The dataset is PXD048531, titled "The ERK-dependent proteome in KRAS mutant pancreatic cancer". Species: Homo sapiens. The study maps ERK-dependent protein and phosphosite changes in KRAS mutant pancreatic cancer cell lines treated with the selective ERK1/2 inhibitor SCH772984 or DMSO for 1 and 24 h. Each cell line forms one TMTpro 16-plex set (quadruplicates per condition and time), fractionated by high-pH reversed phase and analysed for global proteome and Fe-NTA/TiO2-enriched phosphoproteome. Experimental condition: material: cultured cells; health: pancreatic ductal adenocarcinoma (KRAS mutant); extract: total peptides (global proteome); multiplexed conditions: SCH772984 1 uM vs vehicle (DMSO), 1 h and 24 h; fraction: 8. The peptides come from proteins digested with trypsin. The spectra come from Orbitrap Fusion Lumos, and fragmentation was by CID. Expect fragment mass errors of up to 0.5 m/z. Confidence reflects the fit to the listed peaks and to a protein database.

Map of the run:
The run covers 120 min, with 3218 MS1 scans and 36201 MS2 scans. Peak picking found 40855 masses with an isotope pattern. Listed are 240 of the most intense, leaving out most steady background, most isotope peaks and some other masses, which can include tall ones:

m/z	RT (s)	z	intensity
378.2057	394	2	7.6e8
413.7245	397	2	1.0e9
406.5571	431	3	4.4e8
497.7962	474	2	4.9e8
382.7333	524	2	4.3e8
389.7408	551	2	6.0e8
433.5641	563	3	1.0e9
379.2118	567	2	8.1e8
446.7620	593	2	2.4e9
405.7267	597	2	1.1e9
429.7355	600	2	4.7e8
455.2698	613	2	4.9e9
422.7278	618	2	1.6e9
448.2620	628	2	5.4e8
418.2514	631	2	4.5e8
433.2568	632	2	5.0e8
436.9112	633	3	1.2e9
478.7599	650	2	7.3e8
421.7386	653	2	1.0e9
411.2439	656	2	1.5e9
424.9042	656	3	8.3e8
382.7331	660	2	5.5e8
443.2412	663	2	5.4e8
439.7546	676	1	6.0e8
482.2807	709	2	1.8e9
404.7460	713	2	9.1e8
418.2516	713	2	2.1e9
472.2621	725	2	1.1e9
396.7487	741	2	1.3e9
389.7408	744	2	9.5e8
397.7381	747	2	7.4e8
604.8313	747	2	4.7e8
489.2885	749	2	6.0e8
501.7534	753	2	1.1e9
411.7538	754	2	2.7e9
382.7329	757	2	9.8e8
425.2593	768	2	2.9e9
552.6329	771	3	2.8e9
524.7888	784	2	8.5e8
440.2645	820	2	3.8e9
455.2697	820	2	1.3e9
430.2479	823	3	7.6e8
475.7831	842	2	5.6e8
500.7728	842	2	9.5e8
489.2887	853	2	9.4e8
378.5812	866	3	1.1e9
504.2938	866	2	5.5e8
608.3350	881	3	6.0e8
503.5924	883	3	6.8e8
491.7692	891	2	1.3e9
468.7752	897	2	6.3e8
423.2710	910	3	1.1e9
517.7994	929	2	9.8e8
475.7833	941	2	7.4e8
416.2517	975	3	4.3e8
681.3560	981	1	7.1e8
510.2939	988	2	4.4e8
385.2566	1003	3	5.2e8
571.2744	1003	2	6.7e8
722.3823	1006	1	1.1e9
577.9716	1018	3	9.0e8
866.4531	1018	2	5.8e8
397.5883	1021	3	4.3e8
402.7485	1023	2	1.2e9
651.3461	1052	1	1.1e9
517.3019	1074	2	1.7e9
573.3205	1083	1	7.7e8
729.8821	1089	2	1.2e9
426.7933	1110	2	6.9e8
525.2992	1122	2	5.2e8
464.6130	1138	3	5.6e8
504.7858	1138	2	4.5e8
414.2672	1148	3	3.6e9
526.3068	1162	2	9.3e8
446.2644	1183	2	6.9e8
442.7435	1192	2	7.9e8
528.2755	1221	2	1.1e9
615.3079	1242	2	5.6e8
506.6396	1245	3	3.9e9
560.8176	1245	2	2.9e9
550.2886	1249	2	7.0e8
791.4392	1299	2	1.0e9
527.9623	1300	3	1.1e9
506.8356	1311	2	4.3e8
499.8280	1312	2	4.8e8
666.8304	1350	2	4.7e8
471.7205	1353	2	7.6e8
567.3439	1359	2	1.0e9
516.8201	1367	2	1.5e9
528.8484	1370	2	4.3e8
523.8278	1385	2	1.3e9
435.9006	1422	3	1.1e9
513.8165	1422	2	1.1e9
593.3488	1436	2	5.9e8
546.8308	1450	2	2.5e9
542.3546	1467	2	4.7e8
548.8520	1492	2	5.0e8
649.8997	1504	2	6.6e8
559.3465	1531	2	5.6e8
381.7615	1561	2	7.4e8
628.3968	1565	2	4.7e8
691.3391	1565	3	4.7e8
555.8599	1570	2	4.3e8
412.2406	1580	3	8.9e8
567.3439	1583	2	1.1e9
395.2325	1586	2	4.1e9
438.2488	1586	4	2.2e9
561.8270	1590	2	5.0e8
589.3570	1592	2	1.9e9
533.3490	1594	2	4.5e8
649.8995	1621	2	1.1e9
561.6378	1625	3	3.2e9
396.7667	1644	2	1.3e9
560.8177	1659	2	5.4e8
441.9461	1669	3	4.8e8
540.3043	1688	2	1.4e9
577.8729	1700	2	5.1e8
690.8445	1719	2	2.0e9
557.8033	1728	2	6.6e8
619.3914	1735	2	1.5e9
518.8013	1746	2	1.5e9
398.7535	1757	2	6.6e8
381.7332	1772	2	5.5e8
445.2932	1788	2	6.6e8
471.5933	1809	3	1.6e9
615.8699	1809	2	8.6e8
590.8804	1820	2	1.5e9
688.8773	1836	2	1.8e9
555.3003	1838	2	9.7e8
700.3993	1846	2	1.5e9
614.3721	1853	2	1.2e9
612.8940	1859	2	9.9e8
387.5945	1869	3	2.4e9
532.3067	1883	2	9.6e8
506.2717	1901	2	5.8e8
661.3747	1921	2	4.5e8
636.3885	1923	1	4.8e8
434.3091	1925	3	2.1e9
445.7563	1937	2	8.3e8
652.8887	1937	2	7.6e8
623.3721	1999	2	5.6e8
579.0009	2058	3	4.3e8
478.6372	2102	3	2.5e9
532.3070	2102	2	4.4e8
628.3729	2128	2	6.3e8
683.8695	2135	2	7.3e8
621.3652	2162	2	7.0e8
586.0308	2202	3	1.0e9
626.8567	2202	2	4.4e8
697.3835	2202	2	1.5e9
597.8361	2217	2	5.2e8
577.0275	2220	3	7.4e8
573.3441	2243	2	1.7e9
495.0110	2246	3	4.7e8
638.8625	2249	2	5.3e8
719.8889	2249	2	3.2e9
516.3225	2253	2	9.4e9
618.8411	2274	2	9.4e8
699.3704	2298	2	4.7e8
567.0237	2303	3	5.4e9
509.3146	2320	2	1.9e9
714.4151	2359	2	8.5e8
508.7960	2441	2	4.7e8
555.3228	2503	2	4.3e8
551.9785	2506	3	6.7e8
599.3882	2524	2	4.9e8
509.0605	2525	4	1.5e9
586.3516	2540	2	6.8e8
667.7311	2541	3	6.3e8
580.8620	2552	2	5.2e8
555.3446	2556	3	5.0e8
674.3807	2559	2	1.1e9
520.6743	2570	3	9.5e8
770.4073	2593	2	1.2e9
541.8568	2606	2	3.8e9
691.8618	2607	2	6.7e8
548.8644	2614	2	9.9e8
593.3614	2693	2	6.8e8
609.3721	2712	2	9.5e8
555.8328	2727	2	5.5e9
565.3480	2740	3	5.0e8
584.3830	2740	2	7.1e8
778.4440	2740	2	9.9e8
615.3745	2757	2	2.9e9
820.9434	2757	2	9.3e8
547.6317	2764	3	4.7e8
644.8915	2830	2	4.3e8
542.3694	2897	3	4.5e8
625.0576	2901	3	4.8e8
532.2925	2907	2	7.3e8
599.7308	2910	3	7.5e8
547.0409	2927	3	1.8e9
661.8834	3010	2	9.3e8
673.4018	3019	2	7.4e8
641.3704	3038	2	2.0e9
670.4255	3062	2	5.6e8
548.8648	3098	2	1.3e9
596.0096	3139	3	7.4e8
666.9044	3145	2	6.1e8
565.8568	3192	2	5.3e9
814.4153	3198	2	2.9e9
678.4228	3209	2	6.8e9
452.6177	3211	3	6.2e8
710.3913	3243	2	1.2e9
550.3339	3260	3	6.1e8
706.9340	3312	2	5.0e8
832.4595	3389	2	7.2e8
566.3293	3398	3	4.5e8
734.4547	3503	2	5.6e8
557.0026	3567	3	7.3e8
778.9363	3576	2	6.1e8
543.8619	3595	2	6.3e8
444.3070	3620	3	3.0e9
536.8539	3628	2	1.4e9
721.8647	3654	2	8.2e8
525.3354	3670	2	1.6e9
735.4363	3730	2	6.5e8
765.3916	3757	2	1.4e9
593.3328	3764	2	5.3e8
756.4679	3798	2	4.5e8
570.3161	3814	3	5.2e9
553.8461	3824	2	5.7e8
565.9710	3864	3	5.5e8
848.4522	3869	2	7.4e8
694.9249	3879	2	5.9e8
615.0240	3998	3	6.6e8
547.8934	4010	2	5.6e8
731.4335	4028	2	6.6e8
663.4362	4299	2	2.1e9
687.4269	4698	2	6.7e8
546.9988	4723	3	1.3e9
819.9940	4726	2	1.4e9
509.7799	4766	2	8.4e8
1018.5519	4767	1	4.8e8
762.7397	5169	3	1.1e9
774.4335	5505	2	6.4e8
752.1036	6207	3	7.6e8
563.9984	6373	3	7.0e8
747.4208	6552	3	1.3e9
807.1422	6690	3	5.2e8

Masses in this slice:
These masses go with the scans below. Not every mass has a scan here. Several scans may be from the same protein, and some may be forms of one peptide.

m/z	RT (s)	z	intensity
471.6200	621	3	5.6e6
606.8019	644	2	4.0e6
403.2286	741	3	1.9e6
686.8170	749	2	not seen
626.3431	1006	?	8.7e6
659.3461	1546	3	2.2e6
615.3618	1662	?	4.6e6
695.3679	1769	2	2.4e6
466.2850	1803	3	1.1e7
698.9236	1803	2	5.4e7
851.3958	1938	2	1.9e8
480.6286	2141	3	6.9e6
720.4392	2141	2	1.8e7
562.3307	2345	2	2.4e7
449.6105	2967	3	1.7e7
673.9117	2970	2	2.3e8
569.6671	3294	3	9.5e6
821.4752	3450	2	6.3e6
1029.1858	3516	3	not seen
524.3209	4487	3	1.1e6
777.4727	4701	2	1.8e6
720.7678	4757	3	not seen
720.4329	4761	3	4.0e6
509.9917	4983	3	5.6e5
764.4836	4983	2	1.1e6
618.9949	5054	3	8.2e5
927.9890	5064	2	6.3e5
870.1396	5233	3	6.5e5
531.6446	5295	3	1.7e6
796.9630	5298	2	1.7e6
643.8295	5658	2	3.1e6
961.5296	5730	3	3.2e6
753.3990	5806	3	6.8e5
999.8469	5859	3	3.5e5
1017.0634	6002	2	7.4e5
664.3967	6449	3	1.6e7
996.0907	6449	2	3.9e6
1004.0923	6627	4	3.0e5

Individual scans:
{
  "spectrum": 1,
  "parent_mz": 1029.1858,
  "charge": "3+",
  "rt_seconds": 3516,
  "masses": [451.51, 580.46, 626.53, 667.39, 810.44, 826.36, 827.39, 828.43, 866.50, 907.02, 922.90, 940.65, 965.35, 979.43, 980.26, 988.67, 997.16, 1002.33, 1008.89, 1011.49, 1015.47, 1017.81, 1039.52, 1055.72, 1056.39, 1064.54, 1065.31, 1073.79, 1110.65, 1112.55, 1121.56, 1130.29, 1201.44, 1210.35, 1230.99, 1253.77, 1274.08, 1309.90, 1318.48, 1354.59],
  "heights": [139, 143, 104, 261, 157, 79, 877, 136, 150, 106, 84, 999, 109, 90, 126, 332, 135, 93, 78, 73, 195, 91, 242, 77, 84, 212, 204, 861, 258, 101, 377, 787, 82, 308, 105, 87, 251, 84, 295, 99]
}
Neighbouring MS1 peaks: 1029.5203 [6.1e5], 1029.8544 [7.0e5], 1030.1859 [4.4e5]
Peak assignments: y1 at 451.51 | y2 at 580.46 | b6 at 626.53 | y3 at 667.39 | b8 at 810.44 | y4 at 827.39 | y4 iso1 at 828.43 | y12++ at 866.50 | b17++ at 907.02 | y13++ at 922.90 | y5 at 940.65 | b18++ at 988.67 | y6 at 1039.52 | b20-H2O++ at 1064.54 | b20++ at 1073.79 | y7 at 1110.65 | b11 at 1112.55 | b21-H2O++ or b21-NH3++ at 1121.56 | b21++ at 1130.29 | b22++ at 1210.35 | y19++ at 1230.99 | b23++ at 1253.77 | y20++ at 1274.08 | b24++ at 1318.48 | b13 at 1354.59
Peptide: RPVSVSPSSSQEISENQYAVIC(cam)SEK(tmtpro) 0.99

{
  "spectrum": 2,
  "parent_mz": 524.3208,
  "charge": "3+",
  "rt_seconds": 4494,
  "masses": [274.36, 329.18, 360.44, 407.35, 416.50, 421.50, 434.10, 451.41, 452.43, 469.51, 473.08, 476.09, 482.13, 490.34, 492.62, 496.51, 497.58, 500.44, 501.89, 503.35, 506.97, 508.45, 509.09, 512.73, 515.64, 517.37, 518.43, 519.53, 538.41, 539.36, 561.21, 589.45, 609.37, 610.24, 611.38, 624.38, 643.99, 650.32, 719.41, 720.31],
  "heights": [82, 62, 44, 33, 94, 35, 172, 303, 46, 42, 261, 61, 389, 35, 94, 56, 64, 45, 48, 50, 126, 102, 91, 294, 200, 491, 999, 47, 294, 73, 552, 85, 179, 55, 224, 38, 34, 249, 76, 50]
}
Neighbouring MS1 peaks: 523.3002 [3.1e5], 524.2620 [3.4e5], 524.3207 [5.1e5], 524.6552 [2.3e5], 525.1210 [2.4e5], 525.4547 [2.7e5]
Peak assignments: b5++ at 416.50 | y5++ at 421.50 | y1 at 451.41 | y1 iso1 at 452.43 | b6-H2O++ at 473.08 | b6++ at 482.13 | b7-H2O++ at 508.45 | b7++ at 517.37 | precursor-H2O+++ at 518.43 | y2 at 538.41 | y2 iso1 at 539.36 | b8++ at 561.21 | y8-H2O++ at 589.45 | y3 at 609.37 | y3 iso1 at 610.24
Peptide: (tmtpro)-ALLQTMASK(tmtpro) 0.50

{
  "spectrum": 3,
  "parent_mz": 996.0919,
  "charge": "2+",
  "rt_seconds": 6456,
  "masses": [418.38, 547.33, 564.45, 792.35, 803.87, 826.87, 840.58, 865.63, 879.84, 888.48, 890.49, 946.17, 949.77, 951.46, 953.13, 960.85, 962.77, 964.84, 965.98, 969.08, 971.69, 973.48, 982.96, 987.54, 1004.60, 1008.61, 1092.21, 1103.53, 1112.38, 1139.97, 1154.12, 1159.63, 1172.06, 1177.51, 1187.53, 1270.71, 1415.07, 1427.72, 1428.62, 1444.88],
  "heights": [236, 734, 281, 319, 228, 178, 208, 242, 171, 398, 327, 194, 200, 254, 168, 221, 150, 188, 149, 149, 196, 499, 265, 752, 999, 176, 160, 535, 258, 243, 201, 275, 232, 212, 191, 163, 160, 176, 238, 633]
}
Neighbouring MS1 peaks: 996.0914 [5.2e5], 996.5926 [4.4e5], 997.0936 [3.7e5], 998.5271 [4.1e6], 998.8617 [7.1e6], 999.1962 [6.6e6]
Peak assignments: b1 at 418.38 | b2 at 547.33 | y2 at 564.45 | y4 at 792.35 | b5 at 888.48 | y5-NH3 at 890.49 | y6 at 1004.60 | y7 at 1103.53 | b10 at 1427.72 | y10 at 1444.88
Peptide: (tmtpro)-LEPMIVPDLDLK(tmtpro) 0.99

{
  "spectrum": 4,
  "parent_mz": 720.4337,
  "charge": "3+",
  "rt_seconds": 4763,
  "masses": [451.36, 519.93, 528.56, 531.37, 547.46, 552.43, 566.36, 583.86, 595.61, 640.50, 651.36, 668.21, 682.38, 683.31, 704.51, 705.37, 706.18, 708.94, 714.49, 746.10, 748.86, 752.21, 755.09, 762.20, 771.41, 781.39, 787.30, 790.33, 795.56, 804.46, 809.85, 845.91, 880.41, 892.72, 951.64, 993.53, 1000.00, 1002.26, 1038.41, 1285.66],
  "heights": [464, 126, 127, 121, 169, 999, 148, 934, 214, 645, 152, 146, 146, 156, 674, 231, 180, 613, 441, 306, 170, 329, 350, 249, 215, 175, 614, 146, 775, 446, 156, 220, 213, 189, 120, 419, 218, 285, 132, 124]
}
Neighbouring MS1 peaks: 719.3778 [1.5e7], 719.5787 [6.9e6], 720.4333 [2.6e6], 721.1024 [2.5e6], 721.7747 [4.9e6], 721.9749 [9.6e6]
Peak assignments: y1 at 451.36 | b6++ at 519.93 | b2 at 531.37 | y2 at 552.43 | b7++ at 583.86 | b8++ at 640.50 | y3 at 651.36 | b9++ at 704.51 | precursor-H2O+++ at 714.49 | b10-H2O++ at 746.10 | y4 at 752.21 | b10++ at 755.09 | b11-H2O++ at 795.56 | b11++ at 804.46 | b12-H2O++ at 845.91 | y5 at 880.41 | y6 at 993.53 | b6 at 1038.41
Peptide: (tmtpro)-LIPLC(cam)HQLQTVTK(tmtpro) 0.99

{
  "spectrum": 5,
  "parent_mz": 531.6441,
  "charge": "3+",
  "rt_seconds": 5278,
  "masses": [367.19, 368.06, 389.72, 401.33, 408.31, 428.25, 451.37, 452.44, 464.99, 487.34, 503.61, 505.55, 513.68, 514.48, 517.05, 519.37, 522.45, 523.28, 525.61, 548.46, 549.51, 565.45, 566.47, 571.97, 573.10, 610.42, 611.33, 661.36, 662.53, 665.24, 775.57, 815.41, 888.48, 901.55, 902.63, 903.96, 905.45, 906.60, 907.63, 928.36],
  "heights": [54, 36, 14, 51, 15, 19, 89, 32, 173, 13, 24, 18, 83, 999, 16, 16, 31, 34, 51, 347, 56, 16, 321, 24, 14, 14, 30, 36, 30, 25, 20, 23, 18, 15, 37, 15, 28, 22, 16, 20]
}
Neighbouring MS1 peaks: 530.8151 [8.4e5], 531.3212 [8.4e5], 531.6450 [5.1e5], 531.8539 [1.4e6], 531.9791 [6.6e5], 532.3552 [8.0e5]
Peak assignments: y1 at 451.37 | y1 iso1 at 452.44 | b5++ at 464.99 | b6++ at 514.48 | y2 at 566.47 | b7++ at 571.97 | y3 at 665.24 | b4 at 815.41 | b5 at 928.36
Peptide: (tmtpro)-YAFELVDK(tmtpro) 0.99

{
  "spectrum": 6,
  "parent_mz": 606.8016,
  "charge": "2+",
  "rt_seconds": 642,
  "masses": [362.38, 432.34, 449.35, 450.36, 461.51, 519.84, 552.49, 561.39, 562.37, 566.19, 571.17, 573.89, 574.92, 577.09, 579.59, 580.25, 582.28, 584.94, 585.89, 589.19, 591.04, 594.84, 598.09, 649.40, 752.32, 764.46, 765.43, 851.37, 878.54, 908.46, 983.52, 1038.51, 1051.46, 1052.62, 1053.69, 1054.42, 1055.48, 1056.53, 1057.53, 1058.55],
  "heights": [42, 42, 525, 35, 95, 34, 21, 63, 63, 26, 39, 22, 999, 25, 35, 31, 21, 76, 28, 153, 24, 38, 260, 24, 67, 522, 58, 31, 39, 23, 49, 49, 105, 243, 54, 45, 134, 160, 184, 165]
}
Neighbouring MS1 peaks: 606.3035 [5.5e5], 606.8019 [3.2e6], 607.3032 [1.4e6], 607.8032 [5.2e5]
Peak assignments: b1 at 362.38 | y3 at 449.35 | y3 iso1 at 450.36 | b2 at 461.51 | b3 at 562.37 | precursor-H2O++ at 598.09 | b4 at 649.40 | y6 at 752.32 | b5 at 764.46 | b5 iso1 at 765.43 | y7 at 851.37 | b6 at 878.54 | b7 at 1038.51
Peptide: (tmtpro)-GVTSDNC(cam)R 0.99

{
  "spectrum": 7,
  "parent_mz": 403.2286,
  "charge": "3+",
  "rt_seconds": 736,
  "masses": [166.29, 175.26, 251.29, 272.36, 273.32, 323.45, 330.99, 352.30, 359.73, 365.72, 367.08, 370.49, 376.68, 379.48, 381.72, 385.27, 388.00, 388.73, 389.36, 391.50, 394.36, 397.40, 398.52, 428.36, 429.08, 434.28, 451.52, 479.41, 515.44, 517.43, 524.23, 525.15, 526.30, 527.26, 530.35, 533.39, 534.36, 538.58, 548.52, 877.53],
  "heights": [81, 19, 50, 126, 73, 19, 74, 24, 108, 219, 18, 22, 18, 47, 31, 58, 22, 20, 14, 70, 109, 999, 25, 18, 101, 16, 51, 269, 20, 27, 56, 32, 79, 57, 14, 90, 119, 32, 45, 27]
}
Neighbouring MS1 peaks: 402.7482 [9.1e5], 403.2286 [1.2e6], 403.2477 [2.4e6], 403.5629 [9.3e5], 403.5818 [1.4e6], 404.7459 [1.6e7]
Peak assignments: y2++ at 166.29 | b4++ at 381.72 | precursor-H2O+++ at 397.40 | y3-NH3 at 429.08 | b6++ at 517.43 | b5 at 877.53
Peptide: (tmtpro)-NELTDRR 0.45 or (tmtpro)-ENSELRR 0.25 or (tmtpro)-ENLESRR 0.20

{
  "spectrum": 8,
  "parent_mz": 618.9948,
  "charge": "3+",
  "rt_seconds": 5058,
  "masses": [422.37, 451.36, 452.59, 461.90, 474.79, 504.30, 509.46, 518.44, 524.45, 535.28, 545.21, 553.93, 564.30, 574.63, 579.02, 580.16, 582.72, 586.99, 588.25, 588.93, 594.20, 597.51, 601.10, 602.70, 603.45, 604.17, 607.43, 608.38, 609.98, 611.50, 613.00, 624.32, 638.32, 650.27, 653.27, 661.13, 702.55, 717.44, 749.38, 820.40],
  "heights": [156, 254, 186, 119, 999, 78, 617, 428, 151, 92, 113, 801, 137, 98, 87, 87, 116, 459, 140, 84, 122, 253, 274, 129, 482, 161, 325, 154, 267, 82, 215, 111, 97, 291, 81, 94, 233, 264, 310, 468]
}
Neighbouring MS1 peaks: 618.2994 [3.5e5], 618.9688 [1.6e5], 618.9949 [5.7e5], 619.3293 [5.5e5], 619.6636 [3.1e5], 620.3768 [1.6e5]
Peak assignments: y3 at 422.37 | b7-H2O++ at 509.46 | b7++ at 518.44 | y4 at 535.28 | b8++ at 553.93 | b9++ at 603.45 | b3 at 624.32 | y5 at 650.27 | b10++ at 661.13 | b11++ at 717.44 | y6 at 749.38 | y7 at 820.40
Peptide: (tmtpro)-TAFPNSIAVDLC(cam)SR 0.90

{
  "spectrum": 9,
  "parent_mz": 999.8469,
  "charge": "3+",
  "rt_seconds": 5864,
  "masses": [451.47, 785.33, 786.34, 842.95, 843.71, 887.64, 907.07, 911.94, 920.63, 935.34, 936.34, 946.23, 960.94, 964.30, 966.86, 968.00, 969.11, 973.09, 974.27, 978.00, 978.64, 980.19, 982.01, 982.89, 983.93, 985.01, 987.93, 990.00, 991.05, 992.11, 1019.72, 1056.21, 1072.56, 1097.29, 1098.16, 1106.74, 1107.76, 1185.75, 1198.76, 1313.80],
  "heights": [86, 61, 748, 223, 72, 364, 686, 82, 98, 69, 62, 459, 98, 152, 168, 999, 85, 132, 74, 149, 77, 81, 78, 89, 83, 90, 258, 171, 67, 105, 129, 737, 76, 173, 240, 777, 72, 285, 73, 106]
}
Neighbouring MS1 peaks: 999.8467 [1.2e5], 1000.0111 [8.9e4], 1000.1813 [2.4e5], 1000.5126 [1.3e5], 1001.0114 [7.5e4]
Peak assignments: y1 at 451.47 | b12++ or y4 at 786.34 | b13++ at 842.95 | y5 at 887.64 | b14++ at 907.07 | y13++ at 911.94 | b6 at 920.63 | y15++ at 990.00 | b16++ at 992.11 | b7 at 1019.72 | b17++ at 1056.21 | y17++ at 1097.29 | b18++ at 1106.74 | y8 at 1185.75 | b20++ at 1198.76 | y9 at 1313.80
Peptide: (tmtpro)-SNELGDVGVHC(cam)VLQGLQTPSC(triox)K(tmtpro) 0.85

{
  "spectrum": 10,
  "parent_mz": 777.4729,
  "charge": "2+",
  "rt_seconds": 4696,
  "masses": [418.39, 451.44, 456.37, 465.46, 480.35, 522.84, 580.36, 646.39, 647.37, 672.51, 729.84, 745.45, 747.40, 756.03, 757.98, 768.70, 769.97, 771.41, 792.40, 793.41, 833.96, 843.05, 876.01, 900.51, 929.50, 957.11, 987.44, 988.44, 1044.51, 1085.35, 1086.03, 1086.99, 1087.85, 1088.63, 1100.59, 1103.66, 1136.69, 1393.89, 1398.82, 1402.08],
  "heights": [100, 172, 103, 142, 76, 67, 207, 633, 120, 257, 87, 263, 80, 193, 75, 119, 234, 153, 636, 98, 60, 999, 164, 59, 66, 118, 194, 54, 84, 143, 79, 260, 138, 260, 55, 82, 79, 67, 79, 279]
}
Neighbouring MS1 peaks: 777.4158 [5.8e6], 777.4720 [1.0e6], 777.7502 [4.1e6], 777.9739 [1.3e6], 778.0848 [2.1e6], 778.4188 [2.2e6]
Peak assignments: b1 at 418.39 | y1 at 451.44 | y2 at 580.36 | b4 at 747.40 | precursor-H2O++ at 768.70 | b7 at 1103.66 | y7 at 1136.69
Peptide: (tmtpro)-LSLENLEK(tmtpro) 0.75

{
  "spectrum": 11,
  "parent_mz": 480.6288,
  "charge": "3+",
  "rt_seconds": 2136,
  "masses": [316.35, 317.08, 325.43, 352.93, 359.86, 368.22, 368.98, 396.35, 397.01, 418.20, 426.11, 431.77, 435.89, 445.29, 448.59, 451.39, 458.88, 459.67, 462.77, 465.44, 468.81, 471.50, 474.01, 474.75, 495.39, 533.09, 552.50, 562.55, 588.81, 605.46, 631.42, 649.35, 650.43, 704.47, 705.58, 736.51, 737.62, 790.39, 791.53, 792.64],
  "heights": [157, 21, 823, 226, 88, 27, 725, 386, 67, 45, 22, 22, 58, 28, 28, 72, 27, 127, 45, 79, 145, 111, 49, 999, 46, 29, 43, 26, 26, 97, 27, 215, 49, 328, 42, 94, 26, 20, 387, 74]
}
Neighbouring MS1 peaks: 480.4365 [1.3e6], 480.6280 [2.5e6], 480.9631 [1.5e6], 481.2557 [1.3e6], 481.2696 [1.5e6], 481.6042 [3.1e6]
Peak assignments: y3++ at 325.43 | b4++ at 352.93 | y4-H2O++ at 359.86 | y4++ at 368.98 | b5++ at 396.35 | y1 at 451.39 | precursor-H2O+++ at 474.75 | b7++ at 495.39 | y2 at 552.50 | b3 at 605.46 | y3-H2O at 631.42 | y3 at 649.35 | y3 iso1 at 650.43 | b4 at 704.47 | b4 iso1 at 705.58 | y4 at 736.51 | y4 iso1 at 737.62 | b5 at 791.53 | b5 iso1 at 792.64
Peptide: (tmtpro)-SNVVSPTK(tmtpro) 0.99

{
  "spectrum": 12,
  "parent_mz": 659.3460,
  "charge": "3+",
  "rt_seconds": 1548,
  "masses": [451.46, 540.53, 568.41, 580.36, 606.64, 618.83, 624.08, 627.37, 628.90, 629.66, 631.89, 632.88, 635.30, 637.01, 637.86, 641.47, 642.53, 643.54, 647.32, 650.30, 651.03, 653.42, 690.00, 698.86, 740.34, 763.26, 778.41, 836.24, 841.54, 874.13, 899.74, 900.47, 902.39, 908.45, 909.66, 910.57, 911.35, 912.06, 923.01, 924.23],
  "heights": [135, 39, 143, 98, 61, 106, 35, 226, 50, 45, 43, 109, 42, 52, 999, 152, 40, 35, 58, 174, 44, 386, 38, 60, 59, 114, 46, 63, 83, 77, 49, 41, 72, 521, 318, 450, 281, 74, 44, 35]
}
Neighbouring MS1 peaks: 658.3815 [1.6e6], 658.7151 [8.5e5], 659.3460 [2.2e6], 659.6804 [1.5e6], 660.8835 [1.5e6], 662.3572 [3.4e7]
Peak assignments: y1 or b5-H2O++ at 451.46 | b7++ at 568.41 | y2 at 580.36 | b8++ at 618.83 | precursor-H2O+++ at 653.42 | b9++ at 698.86 | y3 at 740.34 | b10++ at 763.26 | y4 at 841.54
Peptide: (tmtpro)-RIEESSETC(cam)EK(tmtpro) 0.99

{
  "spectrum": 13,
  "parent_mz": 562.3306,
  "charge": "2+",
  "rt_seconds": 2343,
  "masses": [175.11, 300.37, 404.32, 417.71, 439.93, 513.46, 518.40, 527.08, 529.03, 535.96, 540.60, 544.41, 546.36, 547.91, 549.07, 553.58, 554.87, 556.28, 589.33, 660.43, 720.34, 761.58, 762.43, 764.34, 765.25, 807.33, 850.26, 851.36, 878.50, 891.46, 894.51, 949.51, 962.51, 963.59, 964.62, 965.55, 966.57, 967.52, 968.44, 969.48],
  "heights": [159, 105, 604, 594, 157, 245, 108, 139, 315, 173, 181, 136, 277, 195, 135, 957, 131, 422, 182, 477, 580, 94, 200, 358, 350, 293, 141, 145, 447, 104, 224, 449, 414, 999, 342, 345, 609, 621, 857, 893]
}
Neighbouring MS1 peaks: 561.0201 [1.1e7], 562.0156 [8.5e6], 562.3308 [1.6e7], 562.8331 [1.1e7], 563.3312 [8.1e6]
Peak assignments: y1 at 175.11 | b1 at 404.32 | b2 at 518.40 | precursor-H2O++ at 553.58 | b3 at 589.33 | b4 at 660.43 | y7 at 720.34 | b5 at 807.33 | b6 at 878.50 | b7 at 949.51
Peptide: (tmtpro)-VNAAFAAR 0.99

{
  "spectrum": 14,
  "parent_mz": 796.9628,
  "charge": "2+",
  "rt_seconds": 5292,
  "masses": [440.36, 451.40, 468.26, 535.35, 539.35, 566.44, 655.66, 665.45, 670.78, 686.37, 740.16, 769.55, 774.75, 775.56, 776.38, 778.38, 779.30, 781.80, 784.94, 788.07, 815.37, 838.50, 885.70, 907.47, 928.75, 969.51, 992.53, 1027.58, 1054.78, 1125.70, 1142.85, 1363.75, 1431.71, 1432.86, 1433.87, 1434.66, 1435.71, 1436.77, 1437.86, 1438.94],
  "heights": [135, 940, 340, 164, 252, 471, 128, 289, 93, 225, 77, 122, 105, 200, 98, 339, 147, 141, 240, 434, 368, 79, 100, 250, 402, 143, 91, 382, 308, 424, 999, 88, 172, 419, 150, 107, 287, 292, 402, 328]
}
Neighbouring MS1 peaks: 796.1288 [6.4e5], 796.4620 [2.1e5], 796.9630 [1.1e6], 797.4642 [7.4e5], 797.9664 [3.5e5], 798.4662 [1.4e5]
Same neutral mass as scan 5, at another charge and at about the same time. Recurring here: scan 5's b4, b5, y1, y2 and y3.
Peak assignments: a1 at 440.36 | y1 at 451.40 | b1 at 468.26 | b2 at 539.35 | y2 at 566.44 | y3 at 665.45 | b3 at 686.37 | y4 at 778.38 | y4 iso1 at 779.30 | precursor-H2O++ at 788.07 | b4 at 815.37 | y5 at 907.47 | b5 at 928.75 | b6 at 1027.58 | y6 at 1054.78 | y7 at 1125.70 | b7 at 1142.85
Peptide: (tmtpro)-YAFELVDK(tmtpro) 0.99

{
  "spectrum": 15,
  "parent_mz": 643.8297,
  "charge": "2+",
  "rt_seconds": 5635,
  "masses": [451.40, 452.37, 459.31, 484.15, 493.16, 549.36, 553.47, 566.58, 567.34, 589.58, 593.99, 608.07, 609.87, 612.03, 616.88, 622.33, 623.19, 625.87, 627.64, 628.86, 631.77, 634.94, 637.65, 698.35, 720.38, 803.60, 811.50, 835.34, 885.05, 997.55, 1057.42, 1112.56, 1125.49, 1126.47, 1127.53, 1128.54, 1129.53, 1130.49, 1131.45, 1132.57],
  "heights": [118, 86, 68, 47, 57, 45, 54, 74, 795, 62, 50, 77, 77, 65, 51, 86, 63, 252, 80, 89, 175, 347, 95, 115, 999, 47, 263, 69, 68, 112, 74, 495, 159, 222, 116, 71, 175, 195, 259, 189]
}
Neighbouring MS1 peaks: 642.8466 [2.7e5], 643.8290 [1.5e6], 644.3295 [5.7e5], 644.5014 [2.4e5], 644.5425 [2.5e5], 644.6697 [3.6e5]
Peak assignments: y3-NH3 at 459.31 | b2-H2O at 549.36 | b2 at 567.34 | precursor-H2O++ at 634.94 | b3 at 698.35 | y5 at 720.38 | b4 at 811.50 | y6 at 835.34 | b5 at 997.55 | b6 at 1112.56
Peptide: (tmtpro)-FDMIWDR 0.99

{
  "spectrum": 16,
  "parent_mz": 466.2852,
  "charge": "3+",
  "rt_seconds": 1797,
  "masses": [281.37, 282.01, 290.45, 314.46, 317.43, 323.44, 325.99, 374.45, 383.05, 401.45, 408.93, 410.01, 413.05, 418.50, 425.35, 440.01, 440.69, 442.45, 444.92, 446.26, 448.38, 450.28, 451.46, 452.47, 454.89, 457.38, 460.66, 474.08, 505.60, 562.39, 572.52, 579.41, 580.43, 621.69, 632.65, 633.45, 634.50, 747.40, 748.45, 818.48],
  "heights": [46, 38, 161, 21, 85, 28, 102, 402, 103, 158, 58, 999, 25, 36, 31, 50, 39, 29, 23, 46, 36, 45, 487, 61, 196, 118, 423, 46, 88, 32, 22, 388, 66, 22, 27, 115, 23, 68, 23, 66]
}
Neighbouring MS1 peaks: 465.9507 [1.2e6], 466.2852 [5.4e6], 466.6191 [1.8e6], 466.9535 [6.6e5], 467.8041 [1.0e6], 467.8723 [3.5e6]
Peak assignments: y2++ at 290.45 | y3++ at 325.99 | b4++ at 374.45 | b5++ at 410.01 | y1 at 451.46 | y1 iso1 at 452.47 | precursor-H2O+++ at 460.66 | y2-NH3 at 562.39 | y2 at 579.41 | y2 iso1 at 580.43 | y3-NH3 at 633.45 | b4 at 747.40 | b4 iso1 at 748.45 | b5 at 818.48
Peptide: (tmtpro)-NTNIAQK(tmtpro) 0.40 or (tmtpro)-SLQNAQK(tmtpro) 0.20

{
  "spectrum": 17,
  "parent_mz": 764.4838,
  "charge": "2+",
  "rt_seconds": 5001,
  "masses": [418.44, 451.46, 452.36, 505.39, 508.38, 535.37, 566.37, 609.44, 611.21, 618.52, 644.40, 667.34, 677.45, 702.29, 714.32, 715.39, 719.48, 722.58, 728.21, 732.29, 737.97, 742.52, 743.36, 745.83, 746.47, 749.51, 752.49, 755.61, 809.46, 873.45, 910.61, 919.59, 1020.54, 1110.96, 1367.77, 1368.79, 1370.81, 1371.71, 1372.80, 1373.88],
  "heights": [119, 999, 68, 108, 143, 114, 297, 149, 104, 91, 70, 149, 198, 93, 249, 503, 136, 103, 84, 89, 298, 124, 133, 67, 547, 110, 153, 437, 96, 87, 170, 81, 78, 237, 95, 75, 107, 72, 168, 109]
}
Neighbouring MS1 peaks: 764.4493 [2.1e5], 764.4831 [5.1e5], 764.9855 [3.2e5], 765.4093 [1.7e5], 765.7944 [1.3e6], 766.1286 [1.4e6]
Peak assignments: b1 at 418.44 | y1 at 451.46 | y1 iso1 at 452.36 | b2 at 505.39 | y2 at 508.38 | y3 at 609.44 | b3 at 618.52 | b4 at 719.48 | y4 at 722.58 | precursor-H2O++ at 755.61 | y5 at 809.46 | y6 at 910.61 | b6 at 919.59 | b7 at 1020.54
Peptide: (tmtpro)-LSITSLTGK(tmtpro) 0.99

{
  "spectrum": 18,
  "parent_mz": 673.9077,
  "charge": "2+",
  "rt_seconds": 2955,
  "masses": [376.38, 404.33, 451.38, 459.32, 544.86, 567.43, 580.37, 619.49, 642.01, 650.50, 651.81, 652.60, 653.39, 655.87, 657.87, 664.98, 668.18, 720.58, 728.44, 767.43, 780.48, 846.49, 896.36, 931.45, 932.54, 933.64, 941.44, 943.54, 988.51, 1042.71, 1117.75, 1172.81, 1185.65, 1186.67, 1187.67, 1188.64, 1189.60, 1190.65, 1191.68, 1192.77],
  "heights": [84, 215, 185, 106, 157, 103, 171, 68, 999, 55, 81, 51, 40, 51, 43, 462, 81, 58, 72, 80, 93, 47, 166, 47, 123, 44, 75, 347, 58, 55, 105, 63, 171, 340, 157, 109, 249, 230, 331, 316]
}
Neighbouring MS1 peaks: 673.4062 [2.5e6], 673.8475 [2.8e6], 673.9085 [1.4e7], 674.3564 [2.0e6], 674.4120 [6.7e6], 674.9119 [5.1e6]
Peak assignments: b3 at 619.49 | precursor-H2O++ at 664.98 | y7 at 728.44 | b5 at 846.49 | y9 at 941.44 | b7 at 988.51 | b9 at 1172.81
Peptide: (tmtpro)-TNVVQAAIAR 0.90

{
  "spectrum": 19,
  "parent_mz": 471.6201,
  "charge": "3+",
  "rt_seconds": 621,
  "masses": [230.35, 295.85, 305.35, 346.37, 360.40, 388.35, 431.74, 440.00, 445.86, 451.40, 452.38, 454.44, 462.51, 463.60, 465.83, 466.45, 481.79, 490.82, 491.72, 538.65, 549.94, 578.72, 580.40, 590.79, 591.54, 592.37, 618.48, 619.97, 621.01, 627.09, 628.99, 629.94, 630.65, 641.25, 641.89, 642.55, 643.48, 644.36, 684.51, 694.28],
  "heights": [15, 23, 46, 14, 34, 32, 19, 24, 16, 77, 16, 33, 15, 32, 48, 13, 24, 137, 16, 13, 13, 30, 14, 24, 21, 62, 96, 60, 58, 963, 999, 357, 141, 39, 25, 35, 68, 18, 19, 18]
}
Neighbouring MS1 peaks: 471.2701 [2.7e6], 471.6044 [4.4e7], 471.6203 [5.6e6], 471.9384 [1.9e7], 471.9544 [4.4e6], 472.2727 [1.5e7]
Peak assignments: -
Peptide: no confident match

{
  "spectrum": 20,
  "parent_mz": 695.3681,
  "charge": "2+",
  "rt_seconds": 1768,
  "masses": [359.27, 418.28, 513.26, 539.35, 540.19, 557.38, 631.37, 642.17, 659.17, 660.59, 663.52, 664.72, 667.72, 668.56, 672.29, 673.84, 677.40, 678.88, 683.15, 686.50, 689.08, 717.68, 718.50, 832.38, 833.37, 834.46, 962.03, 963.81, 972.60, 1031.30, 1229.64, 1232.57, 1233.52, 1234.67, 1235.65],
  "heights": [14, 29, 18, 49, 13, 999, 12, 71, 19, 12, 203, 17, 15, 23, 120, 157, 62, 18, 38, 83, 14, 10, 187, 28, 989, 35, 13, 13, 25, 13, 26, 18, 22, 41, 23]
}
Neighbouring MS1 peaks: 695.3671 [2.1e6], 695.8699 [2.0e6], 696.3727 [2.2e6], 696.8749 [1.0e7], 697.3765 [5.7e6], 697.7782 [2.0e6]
Peak assignments: y3 at 359.27 | b1 at 418.28 | y5-H2O at 539.35 | y5-H2O iso1 at 540.19 | y5 at 557.38 | y6 at 672.29 | precursor-H2O++ at 686.50 | b4 at 718.50 | b5 at 833.37 | b5 iso1 at 834.46 | y9 at 972.60
Peptide: (tmtpro)-LGQDDPTPSR 0.90

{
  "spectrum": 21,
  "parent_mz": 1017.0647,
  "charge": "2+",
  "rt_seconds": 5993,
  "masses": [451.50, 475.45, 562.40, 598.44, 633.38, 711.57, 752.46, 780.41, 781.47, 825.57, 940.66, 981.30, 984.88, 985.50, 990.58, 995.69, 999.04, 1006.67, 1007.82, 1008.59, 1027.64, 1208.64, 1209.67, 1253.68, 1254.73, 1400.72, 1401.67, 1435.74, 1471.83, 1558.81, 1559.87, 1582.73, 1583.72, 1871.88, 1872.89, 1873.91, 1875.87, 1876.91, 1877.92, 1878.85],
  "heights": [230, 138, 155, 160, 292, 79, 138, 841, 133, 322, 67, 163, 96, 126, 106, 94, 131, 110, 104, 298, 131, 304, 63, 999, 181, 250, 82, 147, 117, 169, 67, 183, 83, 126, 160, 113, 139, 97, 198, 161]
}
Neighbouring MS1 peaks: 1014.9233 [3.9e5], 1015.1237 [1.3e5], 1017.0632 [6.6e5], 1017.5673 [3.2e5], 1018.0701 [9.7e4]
Peak assignments: y1 at 451.50 | b2 at 475.45 | b3 at 562.40 | y2 at 598.44 | b4 at 633.38 | y3 at 711.57 | a5 at 752.46 | b5 at 780.41 | b5 iso1 at 781.47 | y4 at 825.57 | y5 at 940.66 | b7 at 1006.67 | y6 at 1027.64 | b9 at 1208.64 | b9 iso1 at 1209.67 | y8 at 1253.68 | y8 iso1 at 1254.73 | y9 at 1400.72 | y9 iso1 at 1401.67 | b11 at 1435.74 | y10 at 1471.83 | y11 at 1558.81 | y11 iso1 at 1559.87 | b12 at 1582.73 | b12 iso1 at 1583.72
Peptide: (tmtpro)-GISAFPESDNLFK(tmtpro) 0.99

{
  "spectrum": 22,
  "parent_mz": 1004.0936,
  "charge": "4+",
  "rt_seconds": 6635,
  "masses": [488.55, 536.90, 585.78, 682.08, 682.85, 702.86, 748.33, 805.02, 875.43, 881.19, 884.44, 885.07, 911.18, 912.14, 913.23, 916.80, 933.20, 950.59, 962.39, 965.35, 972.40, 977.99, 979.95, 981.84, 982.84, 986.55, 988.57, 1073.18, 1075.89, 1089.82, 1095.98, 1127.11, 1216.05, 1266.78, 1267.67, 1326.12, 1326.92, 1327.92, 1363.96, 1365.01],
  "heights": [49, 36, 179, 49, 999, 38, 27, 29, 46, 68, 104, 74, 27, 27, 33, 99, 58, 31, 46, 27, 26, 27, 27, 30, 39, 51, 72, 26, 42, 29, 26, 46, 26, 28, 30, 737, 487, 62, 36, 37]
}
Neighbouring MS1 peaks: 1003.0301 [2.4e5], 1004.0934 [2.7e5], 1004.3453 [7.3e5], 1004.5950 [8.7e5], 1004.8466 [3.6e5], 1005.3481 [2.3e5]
Peak assignments: y10++ at 536.90 | y11++ at 585.78 | y13++ at 682.85 | b14++ at 881.19 | y17++ at 884.44 | y18++ at 933.20 | y19++ at 981.84 | y22++ at 1127.11 | y12 at 1266.78 | b23++ at 1326.12 | y13 at 1363.96 | y13 iso1 at 1365.01
Peptide: (tmtpro)-AVLPPTLPQPASHFPPPPPPPPLPPPPPPLAPVLLR 0.90

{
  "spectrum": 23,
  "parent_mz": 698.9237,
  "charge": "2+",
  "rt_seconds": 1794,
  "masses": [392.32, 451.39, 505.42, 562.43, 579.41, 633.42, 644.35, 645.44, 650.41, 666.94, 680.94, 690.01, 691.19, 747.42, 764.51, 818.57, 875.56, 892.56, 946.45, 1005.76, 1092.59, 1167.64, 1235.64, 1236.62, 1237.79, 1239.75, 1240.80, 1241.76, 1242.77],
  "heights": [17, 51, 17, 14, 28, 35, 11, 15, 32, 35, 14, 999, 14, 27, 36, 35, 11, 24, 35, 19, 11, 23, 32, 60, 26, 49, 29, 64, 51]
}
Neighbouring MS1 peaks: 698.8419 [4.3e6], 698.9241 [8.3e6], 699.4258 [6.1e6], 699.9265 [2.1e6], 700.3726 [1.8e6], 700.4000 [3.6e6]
Peak assignments: b1 at 392.32 | y1 at 451.39 | b2 at 505.42 | y2-NH3 at 562.43 | y2 at 579.41 | y3 at 650.41 | precursor-H2O++ at 690.01 | y4 at 764.51 | b5 at 818.57 | y5-NH3 at 875.56 | y5 at 892.56 | b6 at 946.45
Peptide: (tmtpro)-SLQNAQK(tmtpro) 0.99

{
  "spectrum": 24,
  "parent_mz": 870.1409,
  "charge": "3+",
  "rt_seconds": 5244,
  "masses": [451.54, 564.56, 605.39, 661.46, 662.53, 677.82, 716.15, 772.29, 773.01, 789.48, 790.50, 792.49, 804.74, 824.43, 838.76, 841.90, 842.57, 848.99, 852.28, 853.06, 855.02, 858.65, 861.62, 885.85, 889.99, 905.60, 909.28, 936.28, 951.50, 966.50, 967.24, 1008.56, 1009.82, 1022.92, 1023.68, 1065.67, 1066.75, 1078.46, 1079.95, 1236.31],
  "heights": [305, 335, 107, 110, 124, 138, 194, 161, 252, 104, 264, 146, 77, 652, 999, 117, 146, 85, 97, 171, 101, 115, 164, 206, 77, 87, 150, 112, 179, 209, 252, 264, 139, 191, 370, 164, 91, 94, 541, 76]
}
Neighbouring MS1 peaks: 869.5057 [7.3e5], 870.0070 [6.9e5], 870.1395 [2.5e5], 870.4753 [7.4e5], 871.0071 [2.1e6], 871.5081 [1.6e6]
Peak assignments: y1 at 451.54 | y2 at 564.56 | b2 at 605.39 | y3 at 677.82 | b10++ at 716.15 | y4 at 792.49 | y12-H2O++ at 838.76 | y5 at 905.60 | b13++ at 909.28 | b14++ at 966.50 | y6 at 1065.67 | y6 iso1 at 1066.75 | b16++ at 1079.95
Peptide: (tmtpro)-YHPNVDTQGNIC(cam)LDILK(tmtpro) 0.99

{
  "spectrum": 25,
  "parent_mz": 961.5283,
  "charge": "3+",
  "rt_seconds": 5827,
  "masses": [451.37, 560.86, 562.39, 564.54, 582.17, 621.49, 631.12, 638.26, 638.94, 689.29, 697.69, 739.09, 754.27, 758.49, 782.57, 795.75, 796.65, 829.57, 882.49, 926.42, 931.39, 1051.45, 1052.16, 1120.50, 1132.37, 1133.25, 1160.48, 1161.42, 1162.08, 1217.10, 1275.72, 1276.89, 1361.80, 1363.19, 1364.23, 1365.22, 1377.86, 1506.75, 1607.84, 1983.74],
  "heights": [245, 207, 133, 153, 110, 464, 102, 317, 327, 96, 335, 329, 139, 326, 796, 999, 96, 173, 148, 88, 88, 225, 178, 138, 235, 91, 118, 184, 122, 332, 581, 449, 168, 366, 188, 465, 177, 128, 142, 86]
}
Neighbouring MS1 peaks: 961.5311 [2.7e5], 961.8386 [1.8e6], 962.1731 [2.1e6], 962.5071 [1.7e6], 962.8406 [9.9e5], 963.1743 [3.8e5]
Peak assignments: y1 at 451.37 | b8++ at 560.86 | b3 at 562.39 | y2 at 564.54 | y3 at 621.49 | b11++ at 689.29 | y4 at 758.49 | b5 at 782.57 | y5 at 829.57 | b15++ at 926.42 | y18++ at 1132.37 | y19++ at 1160.48 | b11 at 1377.86
Peptide: (tmtpro)-TGVGYPQLSAVIEC(cam)ADSAHGLK(tmtpro) picked at isotope +1 0.90

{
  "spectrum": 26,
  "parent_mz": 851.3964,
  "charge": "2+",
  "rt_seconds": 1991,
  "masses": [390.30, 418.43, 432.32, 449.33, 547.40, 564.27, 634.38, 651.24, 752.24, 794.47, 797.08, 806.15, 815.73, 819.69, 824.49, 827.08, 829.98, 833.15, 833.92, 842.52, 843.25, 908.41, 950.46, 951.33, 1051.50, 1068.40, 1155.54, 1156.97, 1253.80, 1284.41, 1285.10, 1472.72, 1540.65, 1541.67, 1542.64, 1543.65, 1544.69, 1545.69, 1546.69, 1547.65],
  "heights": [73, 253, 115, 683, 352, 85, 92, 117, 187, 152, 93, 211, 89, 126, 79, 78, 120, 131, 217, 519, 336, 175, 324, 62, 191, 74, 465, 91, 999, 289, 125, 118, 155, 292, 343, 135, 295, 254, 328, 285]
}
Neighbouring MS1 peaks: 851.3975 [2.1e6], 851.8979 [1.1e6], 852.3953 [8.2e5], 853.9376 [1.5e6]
Against scan 6, this peptide measures about 489.19 Da heavier. Recurring here: scan 6's y3 and y6. Shifted by that mass: scan 6's b2 to 950.46 (b6 here), b5 to 1253.80 (b9 here).
Peak assignments: a1 at 390.30 | b1 at 418.43 | y3-NH3 at 432.32 | y3 at 449.33 | b2 at 547.40 | y4 at 564.27 | b3 at 634.38 | y5 at 651.24 | y6 at 752.24 | b4 at 794.47 | precursor-H2O++ at 842.52 | precursor-NH3++ at 843.25 | y8 at 908.41 | b6 at 950.46 | b6 iso1 at 951.33 | b7 or y9-NH3 at 1051.50 | y9 at 1068.40 | y10 at 1155.54 | b9 at 1253.80 | y11 at 1284.41
Peptide: (tmtpro)-LESC(cam)GVTSDNC(cam)R 0.99

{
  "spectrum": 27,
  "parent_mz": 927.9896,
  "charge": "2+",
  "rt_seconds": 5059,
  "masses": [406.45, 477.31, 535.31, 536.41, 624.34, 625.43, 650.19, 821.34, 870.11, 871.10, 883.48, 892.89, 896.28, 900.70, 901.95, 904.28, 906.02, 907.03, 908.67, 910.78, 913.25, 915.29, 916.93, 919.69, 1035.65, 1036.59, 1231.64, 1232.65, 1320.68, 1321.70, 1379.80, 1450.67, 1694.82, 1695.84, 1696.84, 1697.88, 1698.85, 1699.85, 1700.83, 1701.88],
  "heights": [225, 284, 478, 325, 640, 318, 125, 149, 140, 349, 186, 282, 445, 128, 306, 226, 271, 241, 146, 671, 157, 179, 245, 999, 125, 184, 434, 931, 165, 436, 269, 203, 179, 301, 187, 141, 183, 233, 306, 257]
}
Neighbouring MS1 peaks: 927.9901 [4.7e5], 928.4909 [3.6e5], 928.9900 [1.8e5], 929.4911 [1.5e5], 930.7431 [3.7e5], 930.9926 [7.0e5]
The same neutral mass as scan 8, in a different charge state and at about the same time. Shared peaks include that scan's b3, y4 and y5.
Peak assignments: b1 at 406.45 | b2 at 477.31 | y4 at 535.31 | b3 at 624.34 | b3 iso1 at 625.43 | y5 at 650.19 | b7 at 1035.65 | y11 at 1231.64 | b10 at 1320.68
Peptide: (tmtpro)-TAFPNSIAVDLC(cam)SR 0.90

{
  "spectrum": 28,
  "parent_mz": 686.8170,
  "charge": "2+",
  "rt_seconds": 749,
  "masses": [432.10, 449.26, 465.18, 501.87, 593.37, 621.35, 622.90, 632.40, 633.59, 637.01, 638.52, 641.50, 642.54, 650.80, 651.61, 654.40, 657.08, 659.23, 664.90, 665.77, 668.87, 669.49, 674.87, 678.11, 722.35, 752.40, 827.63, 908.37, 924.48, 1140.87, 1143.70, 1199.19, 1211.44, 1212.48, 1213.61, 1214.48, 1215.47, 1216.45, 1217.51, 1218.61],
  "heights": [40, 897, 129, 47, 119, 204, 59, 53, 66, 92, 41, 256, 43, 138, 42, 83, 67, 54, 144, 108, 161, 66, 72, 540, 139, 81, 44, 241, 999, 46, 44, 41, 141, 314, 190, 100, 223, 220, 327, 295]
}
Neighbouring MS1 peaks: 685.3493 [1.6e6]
Against scan 6, the neutral mass is about 160.03 Da heavier. Shared peaks include that scan's y3 and y6. Shifted by that mass: scan 6's b2 to 621.35 (b3 here), b3 to 722.35 (b4 here), b5 to 924.48 (b6 here).
Peak assignments: y3-NH3 at 432.10 | y3 at 449.26 | b1 at 465.18 | a3 at 593.37 | b3 at 621.35 | precursor-H2O++ at 678.11 | b4 at 722.35 | y6 at 752.40 | y8 at 908.37 | b6 at 924.48
Peptide: (tmtpro)-C(cam)GVTSDNC(cam)R 0.95

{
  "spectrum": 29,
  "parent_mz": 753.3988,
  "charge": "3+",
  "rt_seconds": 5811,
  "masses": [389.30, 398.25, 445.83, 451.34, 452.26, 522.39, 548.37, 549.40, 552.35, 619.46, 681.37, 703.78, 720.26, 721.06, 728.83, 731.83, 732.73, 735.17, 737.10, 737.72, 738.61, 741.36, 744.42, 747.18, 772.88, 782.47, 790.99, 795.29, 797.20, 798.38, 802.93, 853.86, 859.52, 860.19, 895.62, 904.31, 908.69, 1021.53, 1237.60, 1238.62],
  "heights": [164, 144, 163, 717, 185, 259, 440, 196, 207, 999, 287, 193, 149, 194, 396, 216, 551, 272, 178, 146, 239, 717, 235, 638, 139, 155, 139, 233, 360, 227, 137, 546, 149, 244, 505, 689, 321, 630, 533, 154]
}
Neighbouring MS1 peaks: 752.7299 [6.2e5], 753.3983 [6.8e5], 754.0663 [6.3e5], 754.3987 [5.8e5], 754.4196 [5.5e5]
Peak assignments: y11+++ at 451.34 | y13+++ at 522.39 | a2 at 552.35 | y10++ at 619.46 | y6 at 681.37 | y12++ or b9++ at 732.73 | b4 at 795.29 | b5 at 908.69 | b6 at 1021.53 | y10 at 1237.60 | y10 iso1 at 1238.62
Peptide: (tmtpro)-QFNTLIPWC(cam)LPHTGNR 0.90

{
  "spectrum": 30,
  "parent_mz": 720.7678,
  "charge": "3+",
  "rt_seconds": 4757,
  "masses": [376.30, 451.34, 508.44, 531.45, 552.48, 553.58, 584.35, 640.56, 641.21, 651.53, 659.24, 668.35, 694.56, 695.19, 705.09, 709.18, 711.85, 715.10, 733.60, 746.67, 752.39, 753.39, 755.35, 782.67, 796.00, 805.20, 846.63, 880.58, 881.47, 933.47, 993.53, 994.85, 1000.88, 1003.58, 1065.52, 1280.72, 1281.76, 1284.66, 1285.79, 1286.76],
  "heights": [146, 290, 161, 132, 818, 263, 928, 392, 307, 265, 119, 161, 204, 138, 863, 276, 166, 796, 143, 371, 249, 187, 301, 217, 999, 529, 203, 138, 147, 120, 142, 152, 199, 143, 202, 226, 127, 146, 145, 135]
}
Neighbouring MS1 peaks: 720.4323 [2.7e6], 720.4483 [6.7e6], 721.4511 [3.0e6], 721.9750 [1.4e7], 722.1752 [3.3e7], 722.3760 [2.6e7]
Peak assignments: y1 at 451.34 | b2 at 531.45 | y2 at 552.48 | y2 iso1 at 553.58 | b8++ at 640.56 | y3 at 651.53 | y4 at 752.39 | b10++ at 755.35 | y5 at 880.58 | y6 at 993.53
Peptide: (tmtpro)-LIPLC(cam)HQLQTVTK(tmtpro) picked at isotope +1 0.65 or (tmtpro)-LIPLC(cam)HQ(deam)LQTVTK(tmtpro) 0.35

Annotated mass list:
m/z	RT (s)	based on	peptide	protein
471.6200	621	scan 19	unknown	-
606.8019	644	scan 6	(tmtpro)-GVTSDNC(cam)R	RNH1
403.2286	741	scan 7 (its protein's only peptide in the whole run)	(tmtpro)-NELTDRR (only a guess)	DIPK2A, if the peptide is right (rests on one peptide)
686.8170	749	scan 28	(tmtpro)-C(cam)GVTSDNC(cam)R	RNH1
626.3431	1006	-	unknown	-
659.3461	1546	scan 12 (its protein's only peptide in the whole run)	(tmtpro)-RIEESSETC(cam)EK(tmtpro)	FER (rests on one peptide)
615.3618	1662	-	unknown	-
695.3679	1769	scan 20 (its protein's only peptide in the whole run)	(tmtpro)-LGQDDPTPSR	DROSHA (rests on one peptide)
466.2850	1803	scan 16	(tmtpro)-NTNIAQK(tmtpro) (only a guess)	-
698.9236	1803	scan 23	(tmtpro)-SLQNAQK(tmtpro)	SMC1A
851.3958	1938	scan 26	(tmtpro)-LESC(cam)GVTSDNC(cam)R	RNH1
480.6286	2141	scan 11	(tmtpro)-SNVVSPTK(tmtpro)	LARP4
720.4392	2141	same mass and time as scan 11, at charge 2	(tmtpro)-SNVVSPTK(tmtpro)	LARP4
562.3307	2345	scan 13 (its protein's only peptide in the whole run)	(tmtpro)-VNAAFAAR	KRI1 (rests on one peptide)
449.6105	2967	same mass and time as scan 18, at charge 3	(tmtpro)-TNVVQAAIAR	INPP5F
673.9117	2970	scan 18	(tmtpro)-TNVVQAAIAR	INPP5F
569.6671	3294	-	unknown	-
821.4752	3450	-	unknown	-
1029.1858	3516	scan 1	RPVSVSPSSSQEISENQYAVIC(cam)SEK(tmtpro)	STXBP5
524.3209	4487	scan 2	(tmtpro)-ALLQTMASK(tmtpro) (uncertain)	HEATR3, if the peptide is right
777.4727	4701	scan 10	(tmtpro)-LSLENLEK(tmtpro) (uncertain)	INPP5F, if the peptide is right
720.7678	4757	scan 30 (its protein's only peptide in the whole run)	(tmtpro)-LIPLC(cam)HQLQTVTK(tmtpro) picked at isotope +1 (uncertain)	CTNNAL1 (rests on one peptide)
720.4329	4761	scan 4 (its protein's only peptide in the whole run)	(tmtpro)-LIPLC(cam)HQLQTVTK(tmtpro)	CTNNAL1 (rests on one peptide)
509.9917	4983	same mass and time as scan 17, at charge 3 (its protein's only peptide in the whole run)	(tmtpro)-LSITSLTGK(tmtpro)	DENND5B (rests on one peptide)
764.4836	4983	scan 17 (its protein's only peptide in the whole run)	(tmtpro)-LSITSLTGK(tmtpro)	DENND5B (rests on one peptide)
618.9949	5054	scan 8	(tmtpro)-TAFPNSIAVDLC(cam)SR	HEATR3
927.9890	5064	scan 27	(tmtpro)-TAFPNSIAVDLC(cam)SR	HEATR3
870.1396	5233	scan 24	(tmtpro)-YHPNVDTQGNIC(cam)LDILK(tmtpro)	UBE2C
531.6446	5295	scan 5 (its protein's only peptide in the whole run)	(tmtpro)-YAFELVDK(tmtpro)	ZNF148 (rests on one peptide)
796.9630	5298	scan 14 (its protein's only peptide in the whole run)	(tmtpro)-YAFELVDK(tmtpro)	ZNF148 (rests on one peptide)
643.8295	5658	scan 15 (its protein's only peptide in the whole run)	(tmtpro)-FDMIWDR	TPMT (rests on one peptide)
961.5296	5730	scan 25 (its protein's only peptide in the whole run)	(tmtpro)-TGVGYPQLSAVIEC(cam)ADSAHGLK(tmtpro) picked at isotope +1	GMPR (rests on one peptide)
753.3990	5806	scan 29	(tmtpro)-QFNTLIPWC(cam)LPHTGNR	DNMT1
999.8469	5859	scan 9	(tmtpro)-SNELGDVGVHC(cam)VLQGLQTPSC(triox)K(tmtpro)	RNH1
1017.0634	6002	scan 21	(tmtpro)-GISAFPESDNLFK(tmtpro)	UBE2C
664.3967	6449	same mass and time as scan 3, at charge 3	(tmtpro)-LEPMIVPDLDLK(tmtpro)	SEC23IP
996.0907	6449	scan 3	(tmtpro)-LEPMIVPDLDLK(tmtpro)	SEC23IP
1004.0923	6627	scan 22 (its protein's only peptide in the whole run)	(tmtpro)-AVLPPTLPQPASHFPPPPPPPPLPPPPPPLAPVLLR	PRR11 (rests on one peptide)

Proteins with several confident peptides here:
- Scans 6, 9, 26 and 28: 4 peptides of Ribonuclease inhibitor (RNH1, P13489). These scans cover residues 65-86 and 206-217 of its 461 residues.
- Scans 21 and 24: 2 peptides of Ubiquitin-conjugating enzyme E2 C (UBE2C, O00762). These scans cover residues 49-61 and 103-119 of its 179 residues.